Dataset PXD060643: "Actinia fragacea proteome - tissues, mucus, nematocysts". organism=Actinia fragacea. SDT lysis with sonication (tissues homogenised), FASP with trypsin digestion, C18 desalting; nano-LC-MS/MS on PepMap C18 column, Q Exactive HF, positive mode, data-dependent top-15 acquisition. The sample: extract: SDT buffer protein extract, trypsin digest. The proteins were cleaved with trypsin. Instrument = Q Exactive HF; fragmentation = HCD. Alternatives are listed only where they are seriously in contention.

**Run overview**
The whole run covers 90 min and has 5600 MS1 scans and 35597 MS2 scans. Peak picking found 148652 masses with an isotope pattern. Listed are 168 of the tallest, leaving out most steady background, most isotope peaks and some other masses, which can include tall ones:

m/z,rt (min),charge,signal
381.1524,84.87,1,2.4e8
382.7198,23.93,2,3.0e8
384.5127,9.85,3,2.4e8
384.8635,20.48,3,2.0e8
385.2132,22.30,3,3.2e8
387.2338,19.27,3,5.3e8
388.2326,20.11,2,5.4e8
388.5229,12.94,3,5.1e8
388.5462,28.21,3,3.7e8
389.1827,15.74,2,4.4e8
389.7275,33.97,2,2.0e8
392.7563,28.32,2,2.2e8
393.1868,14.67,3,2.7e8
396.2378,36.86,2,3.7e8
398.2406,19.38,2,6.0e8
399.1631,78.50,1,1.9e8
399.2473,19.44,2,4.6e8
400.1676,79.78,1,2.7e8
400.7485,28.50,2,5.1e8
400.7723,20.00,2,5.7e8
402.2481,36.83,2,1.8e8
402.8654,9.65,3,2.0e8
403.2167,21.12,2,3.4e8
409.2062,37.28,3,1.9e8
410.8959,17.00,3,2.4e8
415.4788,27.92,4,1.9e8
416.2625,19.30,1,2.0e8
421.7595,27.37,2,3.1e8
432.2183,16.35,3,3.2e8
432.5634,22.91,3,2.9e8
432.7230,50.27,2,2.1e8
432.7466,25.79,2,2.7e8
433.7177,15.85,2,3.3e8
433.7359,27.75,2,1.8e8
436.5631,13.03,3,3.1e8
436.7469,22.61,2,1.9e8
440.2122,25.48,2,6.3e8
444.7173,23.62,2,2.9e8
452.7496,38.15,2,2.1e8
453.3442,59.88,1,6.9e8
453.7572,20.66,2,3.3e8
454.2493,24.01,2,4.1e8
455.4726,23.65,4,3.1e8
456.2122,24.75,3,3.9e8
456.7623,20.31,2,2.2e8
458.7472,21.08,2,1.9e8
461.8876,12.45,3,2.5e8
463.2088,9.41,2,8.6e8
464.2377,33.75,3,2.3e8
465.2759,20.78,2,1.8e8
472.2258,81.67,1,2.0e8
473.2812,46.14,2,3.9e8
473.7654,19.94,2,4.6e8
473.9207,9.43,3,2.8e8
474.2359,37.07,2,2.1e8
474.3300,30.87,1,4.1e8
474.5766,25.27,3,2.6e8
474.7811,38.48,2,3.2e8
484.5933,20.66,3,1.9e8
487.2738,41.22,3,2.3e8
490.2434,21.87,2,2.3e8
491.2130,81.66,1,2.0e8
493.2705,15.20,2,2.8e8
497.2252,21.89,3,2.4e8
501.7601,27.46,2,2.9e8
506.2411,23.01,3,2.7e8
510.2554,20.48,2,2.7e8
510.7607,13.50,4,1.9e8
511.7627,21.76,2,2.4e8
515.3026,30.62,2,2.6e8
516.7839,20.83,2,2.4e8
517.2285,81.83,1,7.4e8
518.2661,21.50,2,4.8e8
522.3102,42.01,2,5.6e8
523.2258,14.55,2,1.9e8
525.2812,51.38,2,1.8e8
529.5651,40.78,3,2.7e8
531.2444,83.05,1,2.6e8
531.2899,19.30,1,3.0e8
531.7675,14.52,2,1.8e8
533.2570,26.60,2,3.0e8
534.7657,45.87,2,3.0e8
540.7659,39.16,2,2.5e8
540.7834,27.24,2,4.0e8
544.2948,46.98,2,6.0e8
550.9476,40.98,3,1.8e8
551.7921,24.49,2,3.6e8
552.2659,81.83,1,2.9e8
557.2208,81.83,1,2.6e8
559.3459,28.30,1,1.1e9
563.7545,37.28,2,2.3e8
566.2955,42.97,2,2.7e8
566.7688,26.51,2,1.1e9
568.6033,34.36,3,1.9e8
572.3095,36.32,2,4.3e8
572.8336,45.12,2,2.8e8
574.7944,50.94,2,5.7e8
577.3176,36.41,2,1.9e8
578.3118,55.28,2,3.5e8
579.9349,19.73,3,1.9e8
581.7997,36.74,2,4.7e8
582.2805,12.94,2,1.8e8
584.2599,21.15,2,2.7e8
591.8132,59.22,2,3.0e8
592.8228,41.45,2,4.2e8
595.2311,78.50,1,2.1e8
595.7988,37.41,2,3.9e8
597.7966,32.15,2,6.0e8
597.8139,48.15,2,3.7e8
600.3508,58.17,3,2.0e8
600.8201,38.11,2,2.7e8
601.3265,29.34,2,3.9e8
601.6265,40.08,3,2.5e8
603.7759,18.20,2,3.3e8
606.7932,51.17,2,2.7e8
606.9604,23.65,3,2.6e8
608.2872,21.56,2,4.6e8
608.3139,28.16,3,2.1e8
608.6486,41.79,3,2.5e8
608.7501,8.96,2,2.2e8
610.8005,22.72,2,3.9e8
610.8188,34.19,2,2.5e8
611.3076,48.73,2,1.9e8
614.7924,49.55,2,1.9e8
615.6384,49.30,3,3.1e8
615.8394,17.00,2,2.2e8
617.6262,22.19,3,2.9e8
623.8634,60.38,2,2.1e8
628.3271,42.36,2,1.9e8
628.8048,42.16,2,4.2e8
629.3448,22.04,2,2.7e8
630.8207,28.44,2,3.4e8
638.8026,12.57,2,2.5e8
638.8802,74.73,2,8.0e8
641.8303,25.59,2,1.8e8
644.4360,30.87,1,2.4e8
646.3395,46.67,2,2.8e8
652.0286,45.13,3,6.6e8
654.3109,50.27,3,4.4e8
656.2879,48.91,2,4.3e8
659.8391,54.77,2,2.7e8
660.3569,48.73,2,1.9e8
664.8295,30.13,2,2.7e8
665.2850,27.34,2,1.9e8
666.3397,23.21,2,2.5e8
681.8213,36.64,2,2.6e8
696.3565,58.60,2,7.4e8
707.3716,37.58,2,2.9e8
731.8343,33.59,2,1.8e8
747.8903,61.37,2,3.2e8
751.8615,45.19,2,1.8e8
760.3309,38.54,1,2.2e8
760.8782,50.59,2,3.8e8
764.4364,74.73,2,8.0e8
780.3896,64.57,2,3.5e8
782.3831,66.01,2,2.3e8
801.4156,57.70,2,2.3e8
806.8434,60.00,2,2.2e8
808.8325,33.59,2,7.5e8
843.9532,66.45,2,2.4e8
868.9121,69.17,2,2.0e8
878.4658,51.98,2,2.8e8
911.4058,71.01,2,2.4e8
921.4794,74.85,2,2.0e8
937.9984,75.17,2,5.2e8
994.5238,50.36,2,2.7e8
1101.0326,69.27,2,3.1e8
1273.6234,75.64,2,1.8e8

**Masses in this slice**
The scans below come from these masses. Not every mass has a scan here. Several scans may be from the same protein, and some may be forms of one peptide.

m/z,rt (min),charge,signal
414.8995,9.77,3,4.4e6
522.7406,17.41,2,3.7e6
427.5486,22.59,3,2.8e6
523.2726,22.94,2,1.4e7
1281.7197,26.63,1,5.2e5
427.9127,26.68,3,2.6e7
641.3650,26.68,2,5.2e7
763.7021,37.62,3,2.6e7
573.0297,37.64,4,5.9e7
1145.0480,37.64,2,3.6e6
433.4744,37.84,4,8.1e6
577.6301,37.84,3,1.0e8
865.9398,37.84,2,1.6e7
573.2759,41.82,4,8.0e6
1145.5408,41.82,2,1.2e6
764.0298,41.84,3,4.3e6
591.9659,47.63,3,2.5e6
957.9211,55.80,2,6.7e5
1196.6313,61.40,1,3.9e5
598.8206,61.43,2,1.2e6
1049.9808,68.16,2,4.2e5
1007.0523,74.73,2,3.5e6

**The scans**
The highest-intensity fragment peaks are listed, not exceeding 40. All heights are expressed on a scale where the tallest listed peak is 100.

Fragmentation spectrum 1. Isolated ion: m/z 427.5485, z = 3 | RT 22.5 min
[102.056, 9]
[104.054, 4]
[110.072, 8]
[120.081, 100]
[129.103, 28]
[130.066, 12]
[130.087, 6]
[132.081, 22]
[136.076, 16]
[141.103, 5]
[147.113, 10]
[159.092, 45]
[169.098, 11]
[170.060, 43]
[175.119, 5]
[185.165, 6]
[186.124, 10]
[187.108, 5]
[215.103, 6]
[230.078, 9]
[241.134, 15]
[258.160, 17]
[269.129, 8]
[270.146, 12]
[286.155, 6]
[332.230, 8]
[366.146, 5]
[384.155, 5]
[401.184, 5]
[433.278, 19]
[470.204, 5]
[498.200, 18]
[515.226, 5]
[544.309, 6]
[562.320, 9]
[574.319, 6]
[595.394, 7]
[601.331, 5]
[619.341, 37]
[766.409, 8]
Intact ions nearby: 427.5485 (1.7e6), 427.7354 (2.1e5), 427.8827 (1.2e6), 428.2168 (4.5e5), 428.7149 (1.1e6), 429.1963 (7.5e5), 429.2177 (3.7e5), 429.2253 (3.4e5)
Hits:
1. WVDNFGETK[Carbamidomethyl]K - fairly confident, 90%
From: Failed axon connections homolog (LOC116292858, A0A6P8HM51, Actinia tenebrosa)
Peak identities:
| m/z | ion |
|---|---|
| 120.081 | F immonium |
| 159.092 | W immonium |
| 619.341 | y5 |
| 129.103 | y1-H2O |
| 433.278 | y3 |
| 498.200 | b4-NH3 |
| 258.160 | a2 |
| 147.113 | y1 |
| 230.078 | DN internal |
| 102.056 | E immonium |
| 562.320 | y4 |
| 332.230 | y2 |
| 766.409 | y6 |
| 130.087 | y1-NH3 |
| 215.103 | VD internal |
| 544.309 | y4-H2O |
| 286.155 | b2 |
| 515.226 | b4 |
| 187.108 | VD-CO internal |
| 401.184 | b3 |
| 601.331 | y5-H2O |

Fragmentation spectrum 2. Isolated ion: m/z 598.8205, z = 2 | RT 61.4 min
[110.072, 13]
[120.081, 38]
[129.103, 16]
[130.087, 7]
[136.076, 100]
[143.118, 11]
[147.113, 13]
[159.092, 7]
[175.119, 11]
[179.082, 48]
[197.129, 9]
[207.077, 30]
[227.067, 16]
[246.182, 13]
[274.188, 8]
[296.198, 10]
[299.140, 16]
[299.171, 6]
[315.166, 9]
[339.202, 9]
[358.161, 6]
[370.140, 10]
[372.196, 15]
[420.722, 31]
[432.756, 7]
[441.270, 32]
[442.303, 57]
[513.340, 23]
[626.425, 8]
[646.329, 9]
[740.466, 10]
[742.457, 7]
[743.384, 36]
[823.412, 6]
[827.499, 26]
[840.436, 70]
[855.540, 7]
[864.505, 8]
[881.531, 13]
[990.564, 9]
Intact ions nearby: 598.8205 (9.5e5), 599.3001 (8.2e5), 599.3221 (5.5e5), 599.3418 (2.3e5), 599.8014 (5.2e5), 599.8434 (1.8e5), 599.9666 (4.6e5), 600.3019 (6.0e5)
Hits:
1. [Carbamyl]-YYSNLAPVVK - fairly confident, 90%
From: Failed axon connections homolog (LOC116292858, A0A6P8HM51, Actinia tenebrosa)
Peak identities:
| m/z | ion |
|---|---|
| 136.076 | Y immonium |
| 442.303 | y4 |
| 179.082 | a1 |
| 207.077 | b1 |
| 827.499 | y8 |
| 513.340 | y5 |
| 129.103 | y1-H2O |
| 147.113 | y1 |
| 246.182 | y2 |
| 370.140 | b2 |
| 296.198 | PVV internal |
| 740.466 | y7 |
| 197.129 | PV internal |
| 315.166 | SNL internal |
| 990.564 | y9 |
| 626.425 | y6 |
| 130.087 | y1-NH3 |
| 299.171 | NLA internal |

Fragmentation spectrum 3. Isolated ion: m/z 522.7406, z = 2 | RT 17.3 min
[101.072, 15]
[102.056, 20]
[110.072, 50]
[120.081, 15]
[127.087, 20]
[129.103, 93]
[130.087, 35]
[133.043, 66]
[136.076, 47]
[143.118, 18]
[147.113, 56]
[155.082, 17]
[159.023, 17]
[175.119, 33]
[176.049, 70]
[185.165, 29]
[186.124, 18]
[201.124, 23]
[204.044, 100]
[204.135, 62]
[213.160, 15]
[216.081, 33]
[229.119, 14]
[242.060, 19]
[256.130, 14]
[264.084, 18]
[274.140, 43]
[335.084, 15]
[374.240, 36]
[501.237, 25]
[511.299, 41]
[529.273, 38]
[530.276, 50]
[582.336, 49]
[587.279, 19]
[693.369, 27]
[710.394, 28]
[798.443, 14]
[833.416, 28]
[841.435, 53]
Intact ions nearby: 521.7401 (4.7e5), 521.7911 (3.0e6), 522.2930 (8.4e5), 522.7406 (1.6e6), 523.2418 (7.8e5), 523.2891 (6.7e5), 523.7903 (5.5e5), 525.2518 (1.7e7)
Hits:
1. [Carbamyl]-C[Carbamidomethyl]MQAHGIGK - fairly confident, 90%
From: Failed axon connections homolog (LOC116292858, A0A6P8HM51, Actinia tenebrosa)
Peak identities:
| m/z | ion |
|---|---|
| 204.044 | b1 |
| 129.103 | y1-H2O |
| 176.049 | a1 |
| 133.043 | C(cam) immonium |
| 204.135 | y2 |
| 147.113 | y1 |
| 841.435 | y8 |
| 110.072 | H immonium |
| 582.336 | y6 |
| 511.299 | y5 |
| 374.240 | y4 |
| 130.087 | y1-NH3 |
| 710.394 | y7 |
| 693.369 | y7-NH3 |
| 186.124 | y2-H2O |
| 101.072 | Q immonium |
| 335.084 | b2 |

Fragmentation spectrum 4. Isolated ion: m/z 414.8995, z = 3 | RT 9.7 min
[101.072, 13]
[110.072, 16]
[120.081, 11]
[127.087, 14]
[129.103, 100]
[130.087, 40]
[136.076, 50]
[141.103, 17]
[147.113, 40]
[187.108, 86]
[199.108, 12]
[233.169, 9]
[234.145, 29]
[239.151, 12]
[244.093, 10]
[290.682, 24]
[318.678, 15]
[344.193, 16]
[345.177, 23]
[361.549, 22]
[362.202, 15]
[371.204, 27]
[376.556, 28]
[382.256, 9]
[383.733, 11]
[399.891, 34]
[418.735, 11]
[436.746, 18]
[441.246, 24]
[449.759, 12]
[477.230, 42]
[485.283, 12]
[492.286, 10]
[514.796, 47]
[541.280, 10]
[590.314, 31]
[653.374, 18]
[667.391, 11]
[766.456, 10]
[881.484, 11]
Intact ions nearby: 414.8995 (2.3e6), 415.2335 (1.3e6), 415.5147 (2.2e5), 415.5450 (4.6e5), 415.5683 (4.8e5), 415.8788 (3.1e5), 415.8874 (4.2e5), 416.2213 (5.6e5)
Hits:
1. DVRPK[Carbamidomethyl]LDQSK - leaning, 75%
From: Failed axon connections homolog (LOC116292858, A0A6P8HM51, Actinia tenebrosa), if the peptide is right
Peak identities:
| m/z | ion |
|---|---|
| 129.103 | y1-H2O |
| 187.108 | a2 |
| 514.796 | y8^2+ |
| 477.230 | y4 |
| 147.113 | y1 |
| 130.087 | y1-NH3 |
| 590.314 | y5 |
| 234.145 | y2 |
| 376.556 | y9^3+ |
| 371.204 | b3 |
| 441.246 | b7^2+ |
| 345.177 | y3-NH3 |
| 436.746 | y7^2+ |
| 653.374 | b5 |
| 344.193 | y3-H2O |
| 362.202 | y3 |
| 318.678 | b5-NH3^2+ |
| 101.072 | Q immonium |
| 881.484 | b7 |
| 383.733 | b6^2+ |
| 244.093 | DQ internal |
| 766.456 | b6 |

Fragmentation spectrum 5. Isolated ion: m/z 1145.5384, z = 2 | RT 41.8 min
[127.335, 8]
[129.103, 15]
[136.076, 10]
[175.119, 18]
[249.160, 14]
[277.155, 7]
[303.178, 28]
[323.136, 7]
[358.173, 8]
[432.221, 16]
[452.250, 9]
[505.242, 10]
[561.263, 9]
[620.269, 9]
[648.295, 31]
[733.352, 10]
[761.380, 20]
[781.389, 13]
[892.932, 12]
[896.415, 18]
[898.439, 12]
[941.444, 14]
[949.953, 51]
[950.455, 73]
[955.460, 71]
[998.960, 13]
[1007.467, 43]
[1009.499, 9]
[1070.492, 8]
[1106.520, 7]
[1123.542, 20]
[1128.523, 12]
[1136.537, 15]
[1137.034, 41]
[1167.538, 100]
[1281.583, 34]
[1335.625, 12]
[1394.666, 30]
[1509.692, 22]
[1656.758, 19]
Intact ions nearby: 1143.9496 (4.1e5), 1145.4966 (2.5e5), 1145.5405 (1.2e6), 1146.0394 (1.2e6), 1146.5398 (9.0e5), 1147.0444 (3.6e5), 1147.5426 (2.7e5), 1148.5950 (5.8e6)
Hits:
1. YLN[Deamidated]NKFDLNPDGHLSEEQR - fairly confident, 85%
2. YLNN[Deamidated]KFDLNPDGHLSEEQR - doubtful, 10%
The doubt is over which residue is modified.
From: Failed axon connections homolog (LOC116292858, A0A6P8HM51, Actinia tenebrosa)
Peak identities (top candidate):
| m/z | ion |
|---|---|
| 1167.538 | y10 |
| 950.455 | y16^2+ 13C |
| 955.460 | y8 |
| 949.953 | y16^2+ |
| 1007.467 | y17^2+ |
| 1137.034 | precursor-NH3^2+ |
| 1281.583 | y11 |
| 648.295 | y5 |
| 1394.666 | y12 |
| 303.178 | y2 |
| 1509.692 | y13 |
| 1123.542 | b9 |
| 761.380 | y6 |
| 1656.758 | y14 |
| 896.415 | b7 |
| 175.119 | y1 |
| 432.221 | y3 |
| 1136.537 | precursor-H2O^2+ |
| 249.160 | a2 |
| 941.444 | y16-NH3^2+ |
| 998.960 | y17-NH3^2+ |
| 781.389 | b6 |
| 1335.625 | b11 |
| 898.439 | y7 |
| 892.932 | y15^2+ |
| 505.242 | N[Deamidated]NKF internal |
| 136.076 | Y immonium |
| 1009.499 | b8 |
| 561.263 | y4 |
| 1070.492 | y9 |
| 358.173 | N[Deamidated]NK internal |
| 1106.520 | b9-NH3 |
| 277.155 | b2 |

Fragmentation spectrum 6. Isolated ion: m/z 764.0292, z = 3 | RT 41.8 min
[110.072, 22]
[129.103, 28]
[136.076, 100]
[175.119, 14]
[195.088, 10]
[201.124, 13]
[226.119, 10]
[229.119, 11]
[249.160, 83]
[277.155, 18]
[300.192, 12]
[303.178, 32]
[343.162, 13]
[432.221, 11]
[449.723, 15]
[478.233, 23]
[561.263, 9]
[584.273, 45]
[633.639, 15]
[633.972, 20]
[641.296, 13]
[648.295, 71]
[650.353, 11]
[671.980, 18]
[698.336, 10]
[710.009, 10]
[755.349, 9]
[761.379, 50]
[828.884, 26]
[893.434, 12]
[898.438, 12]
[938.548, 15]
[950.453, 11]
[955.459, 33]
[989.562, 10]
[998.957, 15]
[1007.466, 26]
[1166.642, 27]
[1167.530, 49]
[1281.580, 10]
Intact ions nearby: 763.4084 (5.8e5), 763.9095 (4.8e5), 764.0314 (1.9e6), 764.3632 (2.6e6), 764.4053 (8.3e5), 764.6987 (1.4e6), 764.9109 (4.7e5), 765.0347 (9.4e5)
Hits:
1. YLNN[Deamidated]KFDLNPDGHLSEEQR - doubtful, 35%
2. YLN[Deamidated]NKFDLNPDGHLSEEQR - doubtful, 5%
The doubt is over which residue is modified.
From: Failed axon connections homolog (LOC116292858, A0A6P8HM51, Actinia tenebrosa), if the peptide is right
Peak identities (top candidate):
| m/z | ion |
|---|---|
| 136.076 | Y immonium |
| 249.160 | a2 |
| 648.295 | y5 |
| 761.379 | y6 |
| 1167.530 | y10 |
| 584.273 | y10^2+ |
| 955.459 | y8 |
| 303.178 | y2 |
| 1007.466 | y17^2+ |
| 828.884 | y14^2+ |
| 478.233 | y8^2+ |
| 110.072 | H immonium |
| 277.155 | b2 |
| 671.980 | y17^3+ |
| 449.723 | y7^2+ |
| 998.957 | y17-NH3^2+ |
| 175.119 | y1 |
| 201.124 | LS internal |
| 641.296 | y11^2+ |
| 343.162 | LNN[Deamidated] internal |
| 898.438 | y7 |
| 950.453 | y16^2+ |
| 229.119 | DL internal |
| 432.221 | y3 |
| 1281.580 | y11 |
| 195.088 | GH internal |
| 561.263 | y4 |
| 755.349 | y13^2+ |

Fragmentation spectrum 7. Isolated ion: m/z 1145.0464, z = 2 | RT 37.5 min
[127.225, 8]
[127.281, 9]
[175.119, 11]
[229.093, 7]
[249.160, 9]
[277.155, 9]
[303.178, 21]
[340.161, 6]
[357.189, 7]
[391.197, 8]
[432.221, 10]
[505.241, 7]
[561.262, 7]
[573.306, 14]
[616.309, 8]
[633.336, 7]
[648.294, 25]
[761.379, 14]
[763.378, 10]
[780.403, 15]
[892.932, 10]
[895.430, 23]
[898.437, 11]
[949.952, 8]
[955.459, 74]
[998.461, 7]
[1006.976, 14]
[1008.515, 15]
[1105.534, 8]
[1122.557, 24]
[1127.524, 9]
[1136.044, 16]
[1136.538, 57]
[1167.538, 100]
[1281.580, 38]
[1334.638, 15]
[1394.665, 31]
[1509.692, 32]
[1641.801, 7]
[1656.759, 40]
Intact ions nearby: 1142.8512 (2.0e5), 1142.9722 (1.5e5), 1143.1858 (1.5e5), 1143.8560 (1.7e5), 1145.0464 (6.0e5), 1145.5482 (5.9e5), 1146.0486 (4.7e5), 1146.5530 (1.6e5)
Against scan 5, this peptide measures about 0.98 Da lighter. Shared peaks include that scan's y8, y10, y11, y12, y13, y14, y15^2+ and y16^2+. Shifted by that mass: that scan's b6 to 780.403, b7 to 895.430, b8 to 1008.515, b9 to 1122.557, b11 to 1334.638.
Hits:
1. YLNNKFDLNPDGHLSEEQR - confident, 99%
From: Failed axon connections homolog (LOC116292858, A0A6P8HM51, Actinia tenebrosa)
Peak identities:
| m/z | ion |
|---|---|
| 1167.538 | y10 |
| 955.459 | y8 |
| 1136.538 | precursor-NH3^2+ |
| 1656.759 | y14 |
| 1281.580 | y11 |
| 1509.692 | y13 |
| 1394.665 | y12 |
| 648.294 | y5 |
| 1122.557 | b9 |
| 895.430 | b7 |
| 303.178 | y2 |
| 1136.044 | precursor-H2O^2+ |
| 1334.638 | b11 |
| 780.403 | b6 |
| 1008.515 | b8 |
| 761.379 | y6 |
| 1006.976 | y17^2+ |
| 175.119 | y1 |
| 898.437 | y7 |
| 432.221 | y3 |
| 892.932 | y15^2+ |
| 763.378 | b6-NH3 |
| 249.160 | a2 |
| 277.155 | b2 |
| 616.309 | b5-NH3 |
| 949.952 | y16^2+ |
| 1105.534 | b9-NH3 |
| 391.197 | b3 |
| 633.336 | b5 |
| 505.241 | b4 |
| 357.189 | NNK internal |
| 998.461 | y17-NH3^2+ |
| 561.262 | y4 |
| 1641.801 | b14 |
| 229.093 | NN internal |

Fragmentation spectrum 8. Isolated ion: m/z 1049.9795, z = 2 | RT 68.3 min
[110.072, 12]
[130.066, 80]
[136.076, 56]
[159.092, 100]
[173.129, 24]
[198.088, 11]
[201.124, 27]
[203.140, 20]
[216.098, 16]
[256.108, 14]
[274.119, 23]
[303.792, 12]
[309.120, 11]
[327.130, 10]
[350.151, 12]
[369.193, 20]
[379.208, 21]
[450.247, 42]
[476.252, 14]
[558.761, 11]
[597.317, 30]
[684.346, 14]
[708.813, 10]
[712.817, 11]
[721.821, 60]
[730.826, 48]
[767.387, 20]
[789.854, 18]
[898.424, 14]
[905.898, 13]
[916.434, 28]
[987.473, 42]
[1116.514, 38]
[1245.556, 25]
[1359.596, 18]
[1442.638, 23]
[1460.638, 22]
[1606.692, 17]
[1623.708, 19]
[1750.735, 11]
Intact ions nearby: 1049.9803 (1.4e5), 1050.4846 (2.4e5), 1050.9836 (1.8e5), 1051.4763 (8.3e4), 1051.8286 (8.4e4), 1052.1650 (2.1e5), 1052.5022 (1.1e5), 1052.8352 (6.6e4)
Hits:
1. AVAHAFSTMAEENTYWSLA - confident, 99%
From: Failed axon connections homolog (LOC116292858, A0A6P8HM51, Actinia tenebrosa)
Peak identities:
| m/z | ion |
|---|---|
| 159.092 | W immonium |
| 721.821 | b14-H2O^2+ |
| 136.076 | Y immonium |
| 730.826 | b14^2+ |
| 450.247 | b5 |
| 987.473 | b10 |
| 1116.514 | b11 |
| 597.317 | b6 |
| 916.434 | b9 |
| 201.124 | SL internal |
| 1245.556 | b12 |
| 173.129 | SL-CO internal |
| 274.119 | WS internal |
| 1442.638 | b14-H2O |
| 1460.638 | b14 |
| 379.208 | b4 |
| 203.140 | y2 |
| 767.387 | b8-H2O |
| 1623.708 | b15 |
| 1359.596 | b13 |
| 1606.692 | b15-NH3 |
| 216.098 | NT internal |
| 256.108 | WS-H2O internal |
| 476.252 | y4 |
| 898.424 | b9-H2O |
| 684.346 | b7 |
| 350.151 | YW internal |
| 110.072 | H immonium |
| 198.088 | NT-H2O internal |
| 558.761 | b11^2+ |

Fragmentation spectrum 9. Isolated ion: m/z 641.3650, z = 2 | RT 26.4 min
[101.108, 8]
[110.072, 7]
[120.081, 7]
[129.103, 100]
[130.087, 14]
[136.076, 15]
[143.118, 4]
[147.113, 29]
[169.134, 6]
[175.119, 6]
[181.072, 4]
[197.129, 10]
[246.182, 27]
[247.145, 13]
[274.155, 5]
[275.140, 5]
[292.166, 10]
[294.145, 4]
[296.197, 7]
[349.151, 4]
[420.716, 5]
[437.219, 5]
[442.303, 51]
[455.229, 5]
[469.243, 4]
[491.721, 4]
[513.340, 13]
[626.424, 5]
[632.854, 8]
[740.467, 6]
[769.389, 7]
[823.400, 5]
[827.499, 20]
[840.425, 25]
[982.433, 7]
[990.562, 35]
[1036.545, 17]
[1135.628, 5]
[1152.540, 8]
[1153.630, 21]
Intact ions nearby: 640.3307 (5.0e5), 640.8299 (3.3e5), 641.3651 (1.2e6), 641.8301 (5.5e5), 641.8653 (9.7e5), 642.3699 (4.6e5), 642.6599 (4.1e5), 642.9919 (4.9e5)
Compared with scan 2, this peptide measures about 85.09 Da heavier. Recurring here: that scan's y1, y2, y4, y5, y6, y7, y8 and y9. Shifted by that mass: scan 2's b1 to 292.166 (b2 here), b2 to 455.229 (b3 here).
Hits:
1. KYYSNLAPVVK - confident, 99%
From: Failed axon connections homolog (LOC116292858, A0A6P8HM51, Actinia tenebrosa)
Peak identities:
| m/z | ion |
|---|---|
| 129.103 | y1-H2O |
| 442.303 | y4 |
| 990.562 | y9 |
| 147.113 | y1 |
| 246.182 | y2 |
| 840.425 | b7 |
| 1153.630 | y10 |
| 827.499 | y8 |
| 1036.545 | b9 |
| 136.076 | Y immonium |
| 130.087 | y1-NH3 |
| 513.340 | y5 |
| 292.166 | b2 |
| 197.129 | PV internal |
| 632.854 | precursor-NH3^2+ |
| 101.108 | a1 |
| 296.197 | PVV internal |
| 769.389 | b6 |
| 740.467 | y7 |
| 169.134 | PV-CO internal |
| 274.155 | b2-H2O |
| 420.716 | b7^2+ |
| 455.229 | b3 |
| 437.219 | b3-H2O |
| 275.140 | b2-NH3 |
| 823.400 | b7-NH3 |
| 626.424 | y6 |
| 469.243 | b8^2+ |

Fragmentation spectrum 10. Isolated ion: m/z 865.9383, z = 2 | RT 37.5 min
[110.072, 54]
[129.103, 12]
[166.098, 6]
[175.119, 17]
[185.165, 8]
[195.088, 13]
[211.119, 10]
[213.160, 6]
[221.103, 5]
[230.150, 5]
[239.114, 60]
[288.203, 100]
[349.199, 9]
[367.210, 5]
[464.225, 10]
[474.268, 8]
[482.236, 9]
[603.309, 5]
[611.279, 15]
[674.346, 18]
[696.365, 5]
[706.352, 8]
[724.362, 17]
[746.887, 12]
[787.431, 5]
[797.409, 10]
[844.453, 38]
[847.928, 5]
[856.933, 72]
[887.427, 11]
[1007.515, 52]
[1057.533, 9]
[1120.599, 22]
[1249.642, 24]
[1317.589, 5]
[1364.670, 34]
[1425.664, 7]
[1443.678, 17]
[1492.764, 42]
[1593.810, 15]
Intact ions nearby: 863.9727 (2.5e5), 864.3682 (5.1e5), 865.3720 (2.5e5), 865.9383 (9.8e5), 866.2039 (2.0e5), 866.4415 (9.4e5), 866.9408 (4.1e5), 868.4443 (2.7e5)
Hits:
1. HTKDEIYGIAEADLR - confident, 99%
From: Failed axon connections homolog (LOC116292858, A0A6P8HM51, Actinia tenebrosa)
Peak identities:
| m/z | ion |
|---|---|
| 288.203 | y2 |
| 856.933 | precursor-H2O^2+ |
| 239.114 | b2 |
| 110.072 | H immonium |
| 1007.515 | y9 |
| 1492.764 | y13 |
| 844.453 | y8 |
| 1364.670 | y12 |
| 1249.642 | y11 |
| 1120.599 | y10 |
| 674.346 | y6 |
| 1443.678 | b13 |
| 175.119 | y1 |
| 724.362 | b6 |
| 611.279 | b5 |
| 1593.810 | y14 |
| 746.887 | y13^2+ |
| 887.427 | b7 |
| 797.409 | y14^2+ |
| 211.119 | a2 |
| 464.225 | b4-H2O |
| 1057.533 | b9 |
| 349.199 | b3-H2O |
| 482.236 | b4 |
| 706.352 | b6-H2O |
| 474.268 | y4 |
| 1425.664 | b13-H2O |
| 787.431 | y7 |
| 367.210 | b3 |
| 603.309 | y5 |
| 696.365 | a6 |
| 230.150 | TK internal |
| 221.103 | b2-H2O |

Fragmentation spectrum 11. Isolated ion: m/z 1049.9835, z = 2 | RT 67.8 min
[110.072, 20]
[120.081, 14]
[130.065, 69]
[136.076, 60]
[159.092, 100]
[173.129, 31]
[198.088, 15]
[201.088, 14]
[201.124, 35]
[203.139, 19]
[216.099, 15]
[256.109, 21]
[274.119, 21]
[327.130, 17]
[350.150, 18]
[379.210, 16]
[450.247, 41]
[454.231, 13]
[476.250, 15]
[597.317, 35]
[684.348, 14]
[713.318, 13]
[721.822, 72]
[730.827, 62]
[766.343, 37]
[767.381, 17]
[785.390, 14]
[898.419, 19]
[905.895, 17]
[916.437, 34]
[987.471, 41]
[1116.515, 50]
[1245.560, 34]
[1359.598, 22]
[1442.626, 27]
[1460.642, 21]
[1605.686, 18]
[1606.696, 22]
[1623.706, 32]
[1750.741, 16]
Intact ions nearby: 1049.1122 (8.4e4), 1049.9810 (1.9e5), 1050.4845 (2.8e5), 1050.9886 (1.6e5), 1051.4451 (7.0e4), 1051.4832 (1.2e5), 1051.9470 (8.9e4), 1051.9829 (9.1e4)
The same precursor as scan 8. The peaks in common include that scan's b11, b12, b13, b14, b14^2+, b15, y2 and y4.
Hits:
1. AVAHAFSTMAEENTYWSLA - confident, 99%
From: Failed axon connections homolog (LOC116292858, A0A6P8HM51, Actinia tenebrosa)
Peak identities:
| m/z | ion |
|---|---|
| 159.092 | W immonium |
| 721.822 | b14-H2O^2+ |
| 730.827 | b14^2+ |
| 136.076 | Y immonium |
| 1116.515 | b11 |
| 450.247 | b5 |
| 987.471 | b10 |
| 201.124 | SL internal |
| 597.317 | b6 |
| 1245.560 | b12 |
| 916.437 | b9 |
| 1623.706 | b15 |
| 173.129 | SL-CO internal |
| 1442.626 | b14-H2O |
| 1359.598 | b13 |
| 1606.696 | b15-NH3 |
| 1460.642 | b14 |
| 274.119 | WS internal |
| 256.109 | WS-H2O internal |
| 110.072 | H immonium |
| 898.419 | b9-H2O |
| 203.139 | y2 |
| 1605.686 | b15-H2O |
| 350.150 | YW internal |
| 767.381 | b8-H2O |
| 379.210 | b4 |
| 198.088 | NT-H2O internal |
| 476.250 | y4 |
| 216.099 | NT internal |
| 785.390 | b8 |
| 120.081 | F immonium |
| 201.088 | AE internal |
| 684.348 | b7 |

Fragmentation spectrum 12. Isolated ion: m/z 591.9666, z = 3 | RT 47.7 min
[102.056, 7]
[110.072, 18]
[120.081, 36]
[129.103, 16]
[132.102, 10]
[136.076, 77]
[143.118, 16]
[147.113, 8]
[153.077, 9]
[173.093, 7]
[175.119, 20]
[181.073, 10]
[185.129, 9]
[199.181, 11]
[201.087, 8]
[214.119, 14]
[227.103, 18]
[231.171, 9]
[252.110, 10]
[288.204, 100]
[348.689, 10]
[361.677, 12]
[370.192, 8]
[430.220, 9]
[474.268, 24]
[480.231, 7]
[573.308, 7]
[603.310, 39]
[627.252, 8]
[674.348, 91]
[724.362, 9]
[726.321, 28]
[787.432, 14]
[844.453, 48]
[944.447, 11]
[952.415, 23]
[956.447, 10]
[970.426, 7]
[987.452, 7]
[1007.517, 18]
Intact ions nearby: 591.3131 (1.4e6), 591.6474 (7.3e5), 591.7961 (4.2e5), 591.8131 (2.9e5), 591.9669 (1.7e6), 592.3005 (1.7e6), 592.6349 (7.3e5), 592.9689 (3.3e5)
Compared with scan 10, this peptide measures about 43.02 Da heavier. Recurring here: that scan's y1, y2, y4, y5, y6, y7, y8 and y9.
Hits:
1. [Carbamyl]-HTKDEIYGIAEADLR - fairly confident, 85%
From: Failed axon connections homolog (LOC116292858, A0A6P8HM51, Actinia tenebrosa)
Peak identities:
| m/z | ion |
|---|---|
| 288.204 | y2 |
| 674.348 | y6 |
| 136.076 | Y immonium |
| 844.453 | y8 |
| 603.310 | y5 |
| 474.268 | y4 |
| 175.119 | y1 |
| 110.072 | H immonium |
| 1007.517 | y9 |
| 787.432 | y7 |
| 181.073 | b1 |
| 153.077 | a1 |
| 185.129 | IA internal |
| 201.087 | AE internal |
| 102.056 | E immonium |
| 970.426 | b8-NH3 |
| 987.452 | b8 |
| 173.093 | AE-CO internal |

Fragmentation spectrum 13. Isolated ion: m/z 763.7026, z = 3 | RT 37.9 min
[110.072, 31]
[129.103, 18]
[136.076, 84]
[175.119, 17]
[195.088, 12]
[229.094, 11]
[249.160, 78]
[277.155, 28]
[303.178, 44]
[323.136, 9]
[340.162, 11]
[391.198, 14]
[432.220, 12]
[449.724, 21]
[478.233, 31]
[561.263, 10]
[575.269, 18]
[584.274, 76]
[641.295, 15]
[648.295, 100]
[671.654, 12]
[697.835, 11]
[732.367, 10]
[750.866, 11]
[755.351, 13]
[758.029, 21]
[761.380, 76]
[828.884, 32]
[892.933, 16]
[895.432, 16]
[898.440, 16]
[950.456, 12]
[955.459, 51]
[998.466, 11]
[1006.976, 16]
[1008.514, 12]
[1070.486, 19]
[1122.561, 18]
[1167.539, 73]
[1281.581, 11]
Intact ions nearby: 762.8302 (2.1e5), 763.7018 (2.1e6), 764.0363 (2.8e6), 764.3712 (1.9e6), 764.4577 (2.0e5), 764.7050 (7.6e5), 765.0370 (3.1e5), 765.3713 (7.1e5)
The same neutral mass as scan 7, in a different charge state and at about the same time. Shared peaks include scan 7's y5, y6, y7, y8, y10, y11, y15^2+ and y17^2+.
Hits:
1. YLNNKFDLNPDGHLSEEQR - confident, 99%
From: Failed axon connections homolog (LOC116292858, A0A6P8HM51, Actinia tenebrosa)
Peak identities:
| m/z | ion |
|---|---|
| 648.295 | y5 |
| 136.076 | Y immonium |
| 249.160 | a2 |
| 584.274 | y10^2+ |
| 761.380 | y6 |
| 1167.539 | y10 |
| 955.459 | y8 |
| 303.178 | y2 |
| 828.884 | y14^2+ |
| 110.072 | H immonium |
| 478.233 | y8^2+ |
| 277.155 | b2 |
| 449.724 | y7^2+ |
| 758.029 | precursor-NH3^3+ |
| 1070.486 | y9 |
| 1122.561 | b9 |
| 575.269 | y10-H2O^2+ |
| 175.119 | y1 |
| 1006.976 | y17^2+ |
| 895.432 | b7 |
| 892.933 | y15^2+ |
| 898.440 | y7 |
| 641.295 | y11^2+ |
| 391.198 | b3 |
| 755.351 | y13^2+ |
| 195.088 | GH internal |
| 671.654 | y17^3+ |
| 432.220 | y3 |
| 1008.514 | b8 |
| 1281.581 | y11 |
| 229.094 | NN internal |
| 697.835 | y12^2+ |
| 998.466 | y17-NH3^2+ |
| 561.263 | y4 |

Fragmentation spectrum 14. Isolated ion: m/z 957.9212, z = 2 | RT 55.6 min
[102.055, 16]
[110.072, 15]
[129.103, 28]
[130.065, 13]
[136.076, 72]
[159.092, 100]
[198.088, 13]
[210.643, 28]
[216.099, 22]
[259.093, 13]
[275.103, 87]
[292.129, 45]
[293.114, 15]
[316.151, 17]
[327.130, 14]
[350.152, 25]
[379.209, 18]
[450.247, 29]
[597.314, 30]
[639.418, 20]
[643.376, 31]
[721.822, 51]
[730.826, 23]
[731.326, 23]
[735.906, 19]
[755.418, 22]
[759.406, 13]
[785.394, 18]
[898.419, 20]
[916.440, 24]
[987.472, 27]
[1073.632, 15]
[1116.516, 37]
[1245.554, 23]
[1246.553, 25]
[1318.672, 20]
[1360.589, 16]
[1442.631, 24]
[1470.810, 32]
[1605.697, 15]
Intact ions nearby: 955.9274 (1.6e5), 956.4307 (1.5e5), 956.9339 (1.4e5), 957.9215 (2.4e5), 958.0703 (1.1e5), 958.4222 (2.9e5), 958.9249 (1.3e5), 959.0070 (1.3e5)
Relative to scan 8, the neutral mass is about 184.12 Da lighter. Shared peaks include that scan's b4, b5, b6, b9, b10, b11, b12 and b14^2+. Moved by the same mass: scan 8's y4 to 292.129 (y2 here).
Hits:
1. AVAHAFSTMAEENTYWS - confident, 99%
From: Failed axon connections homolog (LOC116292858, A0A6P8HM51, Actinia tenebrosa)
Peak identities:
| m/z | ion |
|---|---|
| 159.092 | W immonium |
| 136.076 | Y immonium |
| 721.822 | b14-H2O^2+ |
| 292.129 | y2 |
| 1116.516 | b11 |
| 597.314 | b6 |
| 450.247 | b5 |
| 987.472 | b10 |
| 350.152 | YW internal |
| 1246.553 | b12 13C |
| 1442.631 | b14-H2O |
| 916.440 | b9 |
| 731.326 | b14^2+ 13C |
| 1245.554 | b12 |
| 730.826 | b14^2+ |
| 216.099 | NT internal |
| 898.419 | b9-H2O |
| 379.209 | b4 |
| 785.394 | b8 |
| 102.055 | E immonium |
| 110.072 | H immonium |
| 1605.697 | b15-H2O |
| 198.088 | NT-H2O internal |
| 259.093 | EE internal |

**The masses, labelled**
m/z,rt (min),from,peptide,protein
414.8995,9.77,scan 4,DVRPK[Carbamidomethyl]LDQSK (uncertain),"Failed axon connections homolog (A0A6P8HM51), if the peptide is right"
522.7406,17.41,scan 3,[Carbamyl]-C[Carbamidomethyl]MQAHGIGK,Failed axon connections homolog (A0A6P8HM51)
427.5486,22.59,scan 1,WVDNFGETK[Carbamidomethyl]K,Failed axon connections homolog (A0A6P8HM51)
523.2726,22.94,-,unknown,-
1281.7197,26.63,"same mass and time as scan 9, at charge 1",KYYSNLAPVVK,Failed axon connections homolog (A0A6P8HM51)
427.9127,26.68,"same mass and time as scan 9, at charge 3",KYYSNLAPVVK,Failed axon connections homolog (A0A6P8HM51)
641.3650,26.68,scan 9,KYYSNLAPVVK,Failed axon connections homolog (A0A6P8HM51)
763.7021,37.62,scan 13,YLNNKFDLNPDGHLSEEQR,Failed axon connections homolog (A0A6P8HM51)
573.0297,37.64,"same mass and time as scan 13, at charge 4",YLNNKFDLNPDGHLSEEQR,Failed axon connections homolog (A0A6P8HM51)
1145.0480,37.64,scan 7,YLNNKFDLNPDGHLSEEQR,Failed axon connections homolog (A0A6P8HM51)
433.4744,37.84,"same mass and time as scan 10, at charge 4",HTKDEIYGIAEADLR,Failed axon connections homolog (A0A6P8HM51)
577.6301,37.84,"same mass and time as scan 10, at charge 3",HTKDEIYGIAEADLR,Failed axon connections homolog (A0A6P8HM51)
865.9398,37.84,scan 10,HTKDEIYGIAEADLR,Failed axon connections homolog (A0A6P8HM51)
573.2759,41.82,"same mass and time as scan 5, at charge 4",YLN[Deamidated]NKFDLNPDGHLSEEQR (site uncertain),Failed axon connections homolog (A0A6P8HM51)
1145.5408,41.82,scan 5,YLN[Deamidated]NKFDLNPDGHLSEEQR (site uncertain),Failed axon connections homolog (A0A6P8HM51)
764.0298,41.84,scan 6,YLNN[Deamidated]KFDLNPDGHLSEEQR (only a guess),"Failed axon connections homolog (A0A6P8HM51), if the peptide is right"
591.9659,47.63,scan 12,[Carbamyl]-HTKDEIYGIAEADLR,Failed axon connections homolog (A0A6P8HM51)
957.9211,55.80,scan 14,AVAHAFSTMAEENTYWS,Failed axon connections homolog (A0A6P8HM51)
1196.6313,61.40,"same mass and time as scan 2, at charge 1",[Carbamyl]-YYSNLAPVVK,Failed axon connections homolog (A0A6P8HM51)
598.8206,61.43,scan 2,[Carbamyl]-YYSNLAPVVK,Failed axon connections homolog (A0A6P8HM51)
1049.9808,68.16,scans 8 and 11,AVAHAFSTMAEENTYWSLA,Failed axon connections homolog (A0A6P8HM51)
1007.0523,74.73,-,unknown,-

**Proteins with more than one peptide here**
- Scans 1, 2, 3, 5, 7, 8, 9, 10, 11, 12, 13 and 14: 8 peptides of Failed axon connections homolog (LOC116292858, A0A6P8HM51, Actinia tenebrosa). These scans cover residues 132-169, 173-192 and 206-229 of its 402 residues. Scans 4 and 6 may belong here too.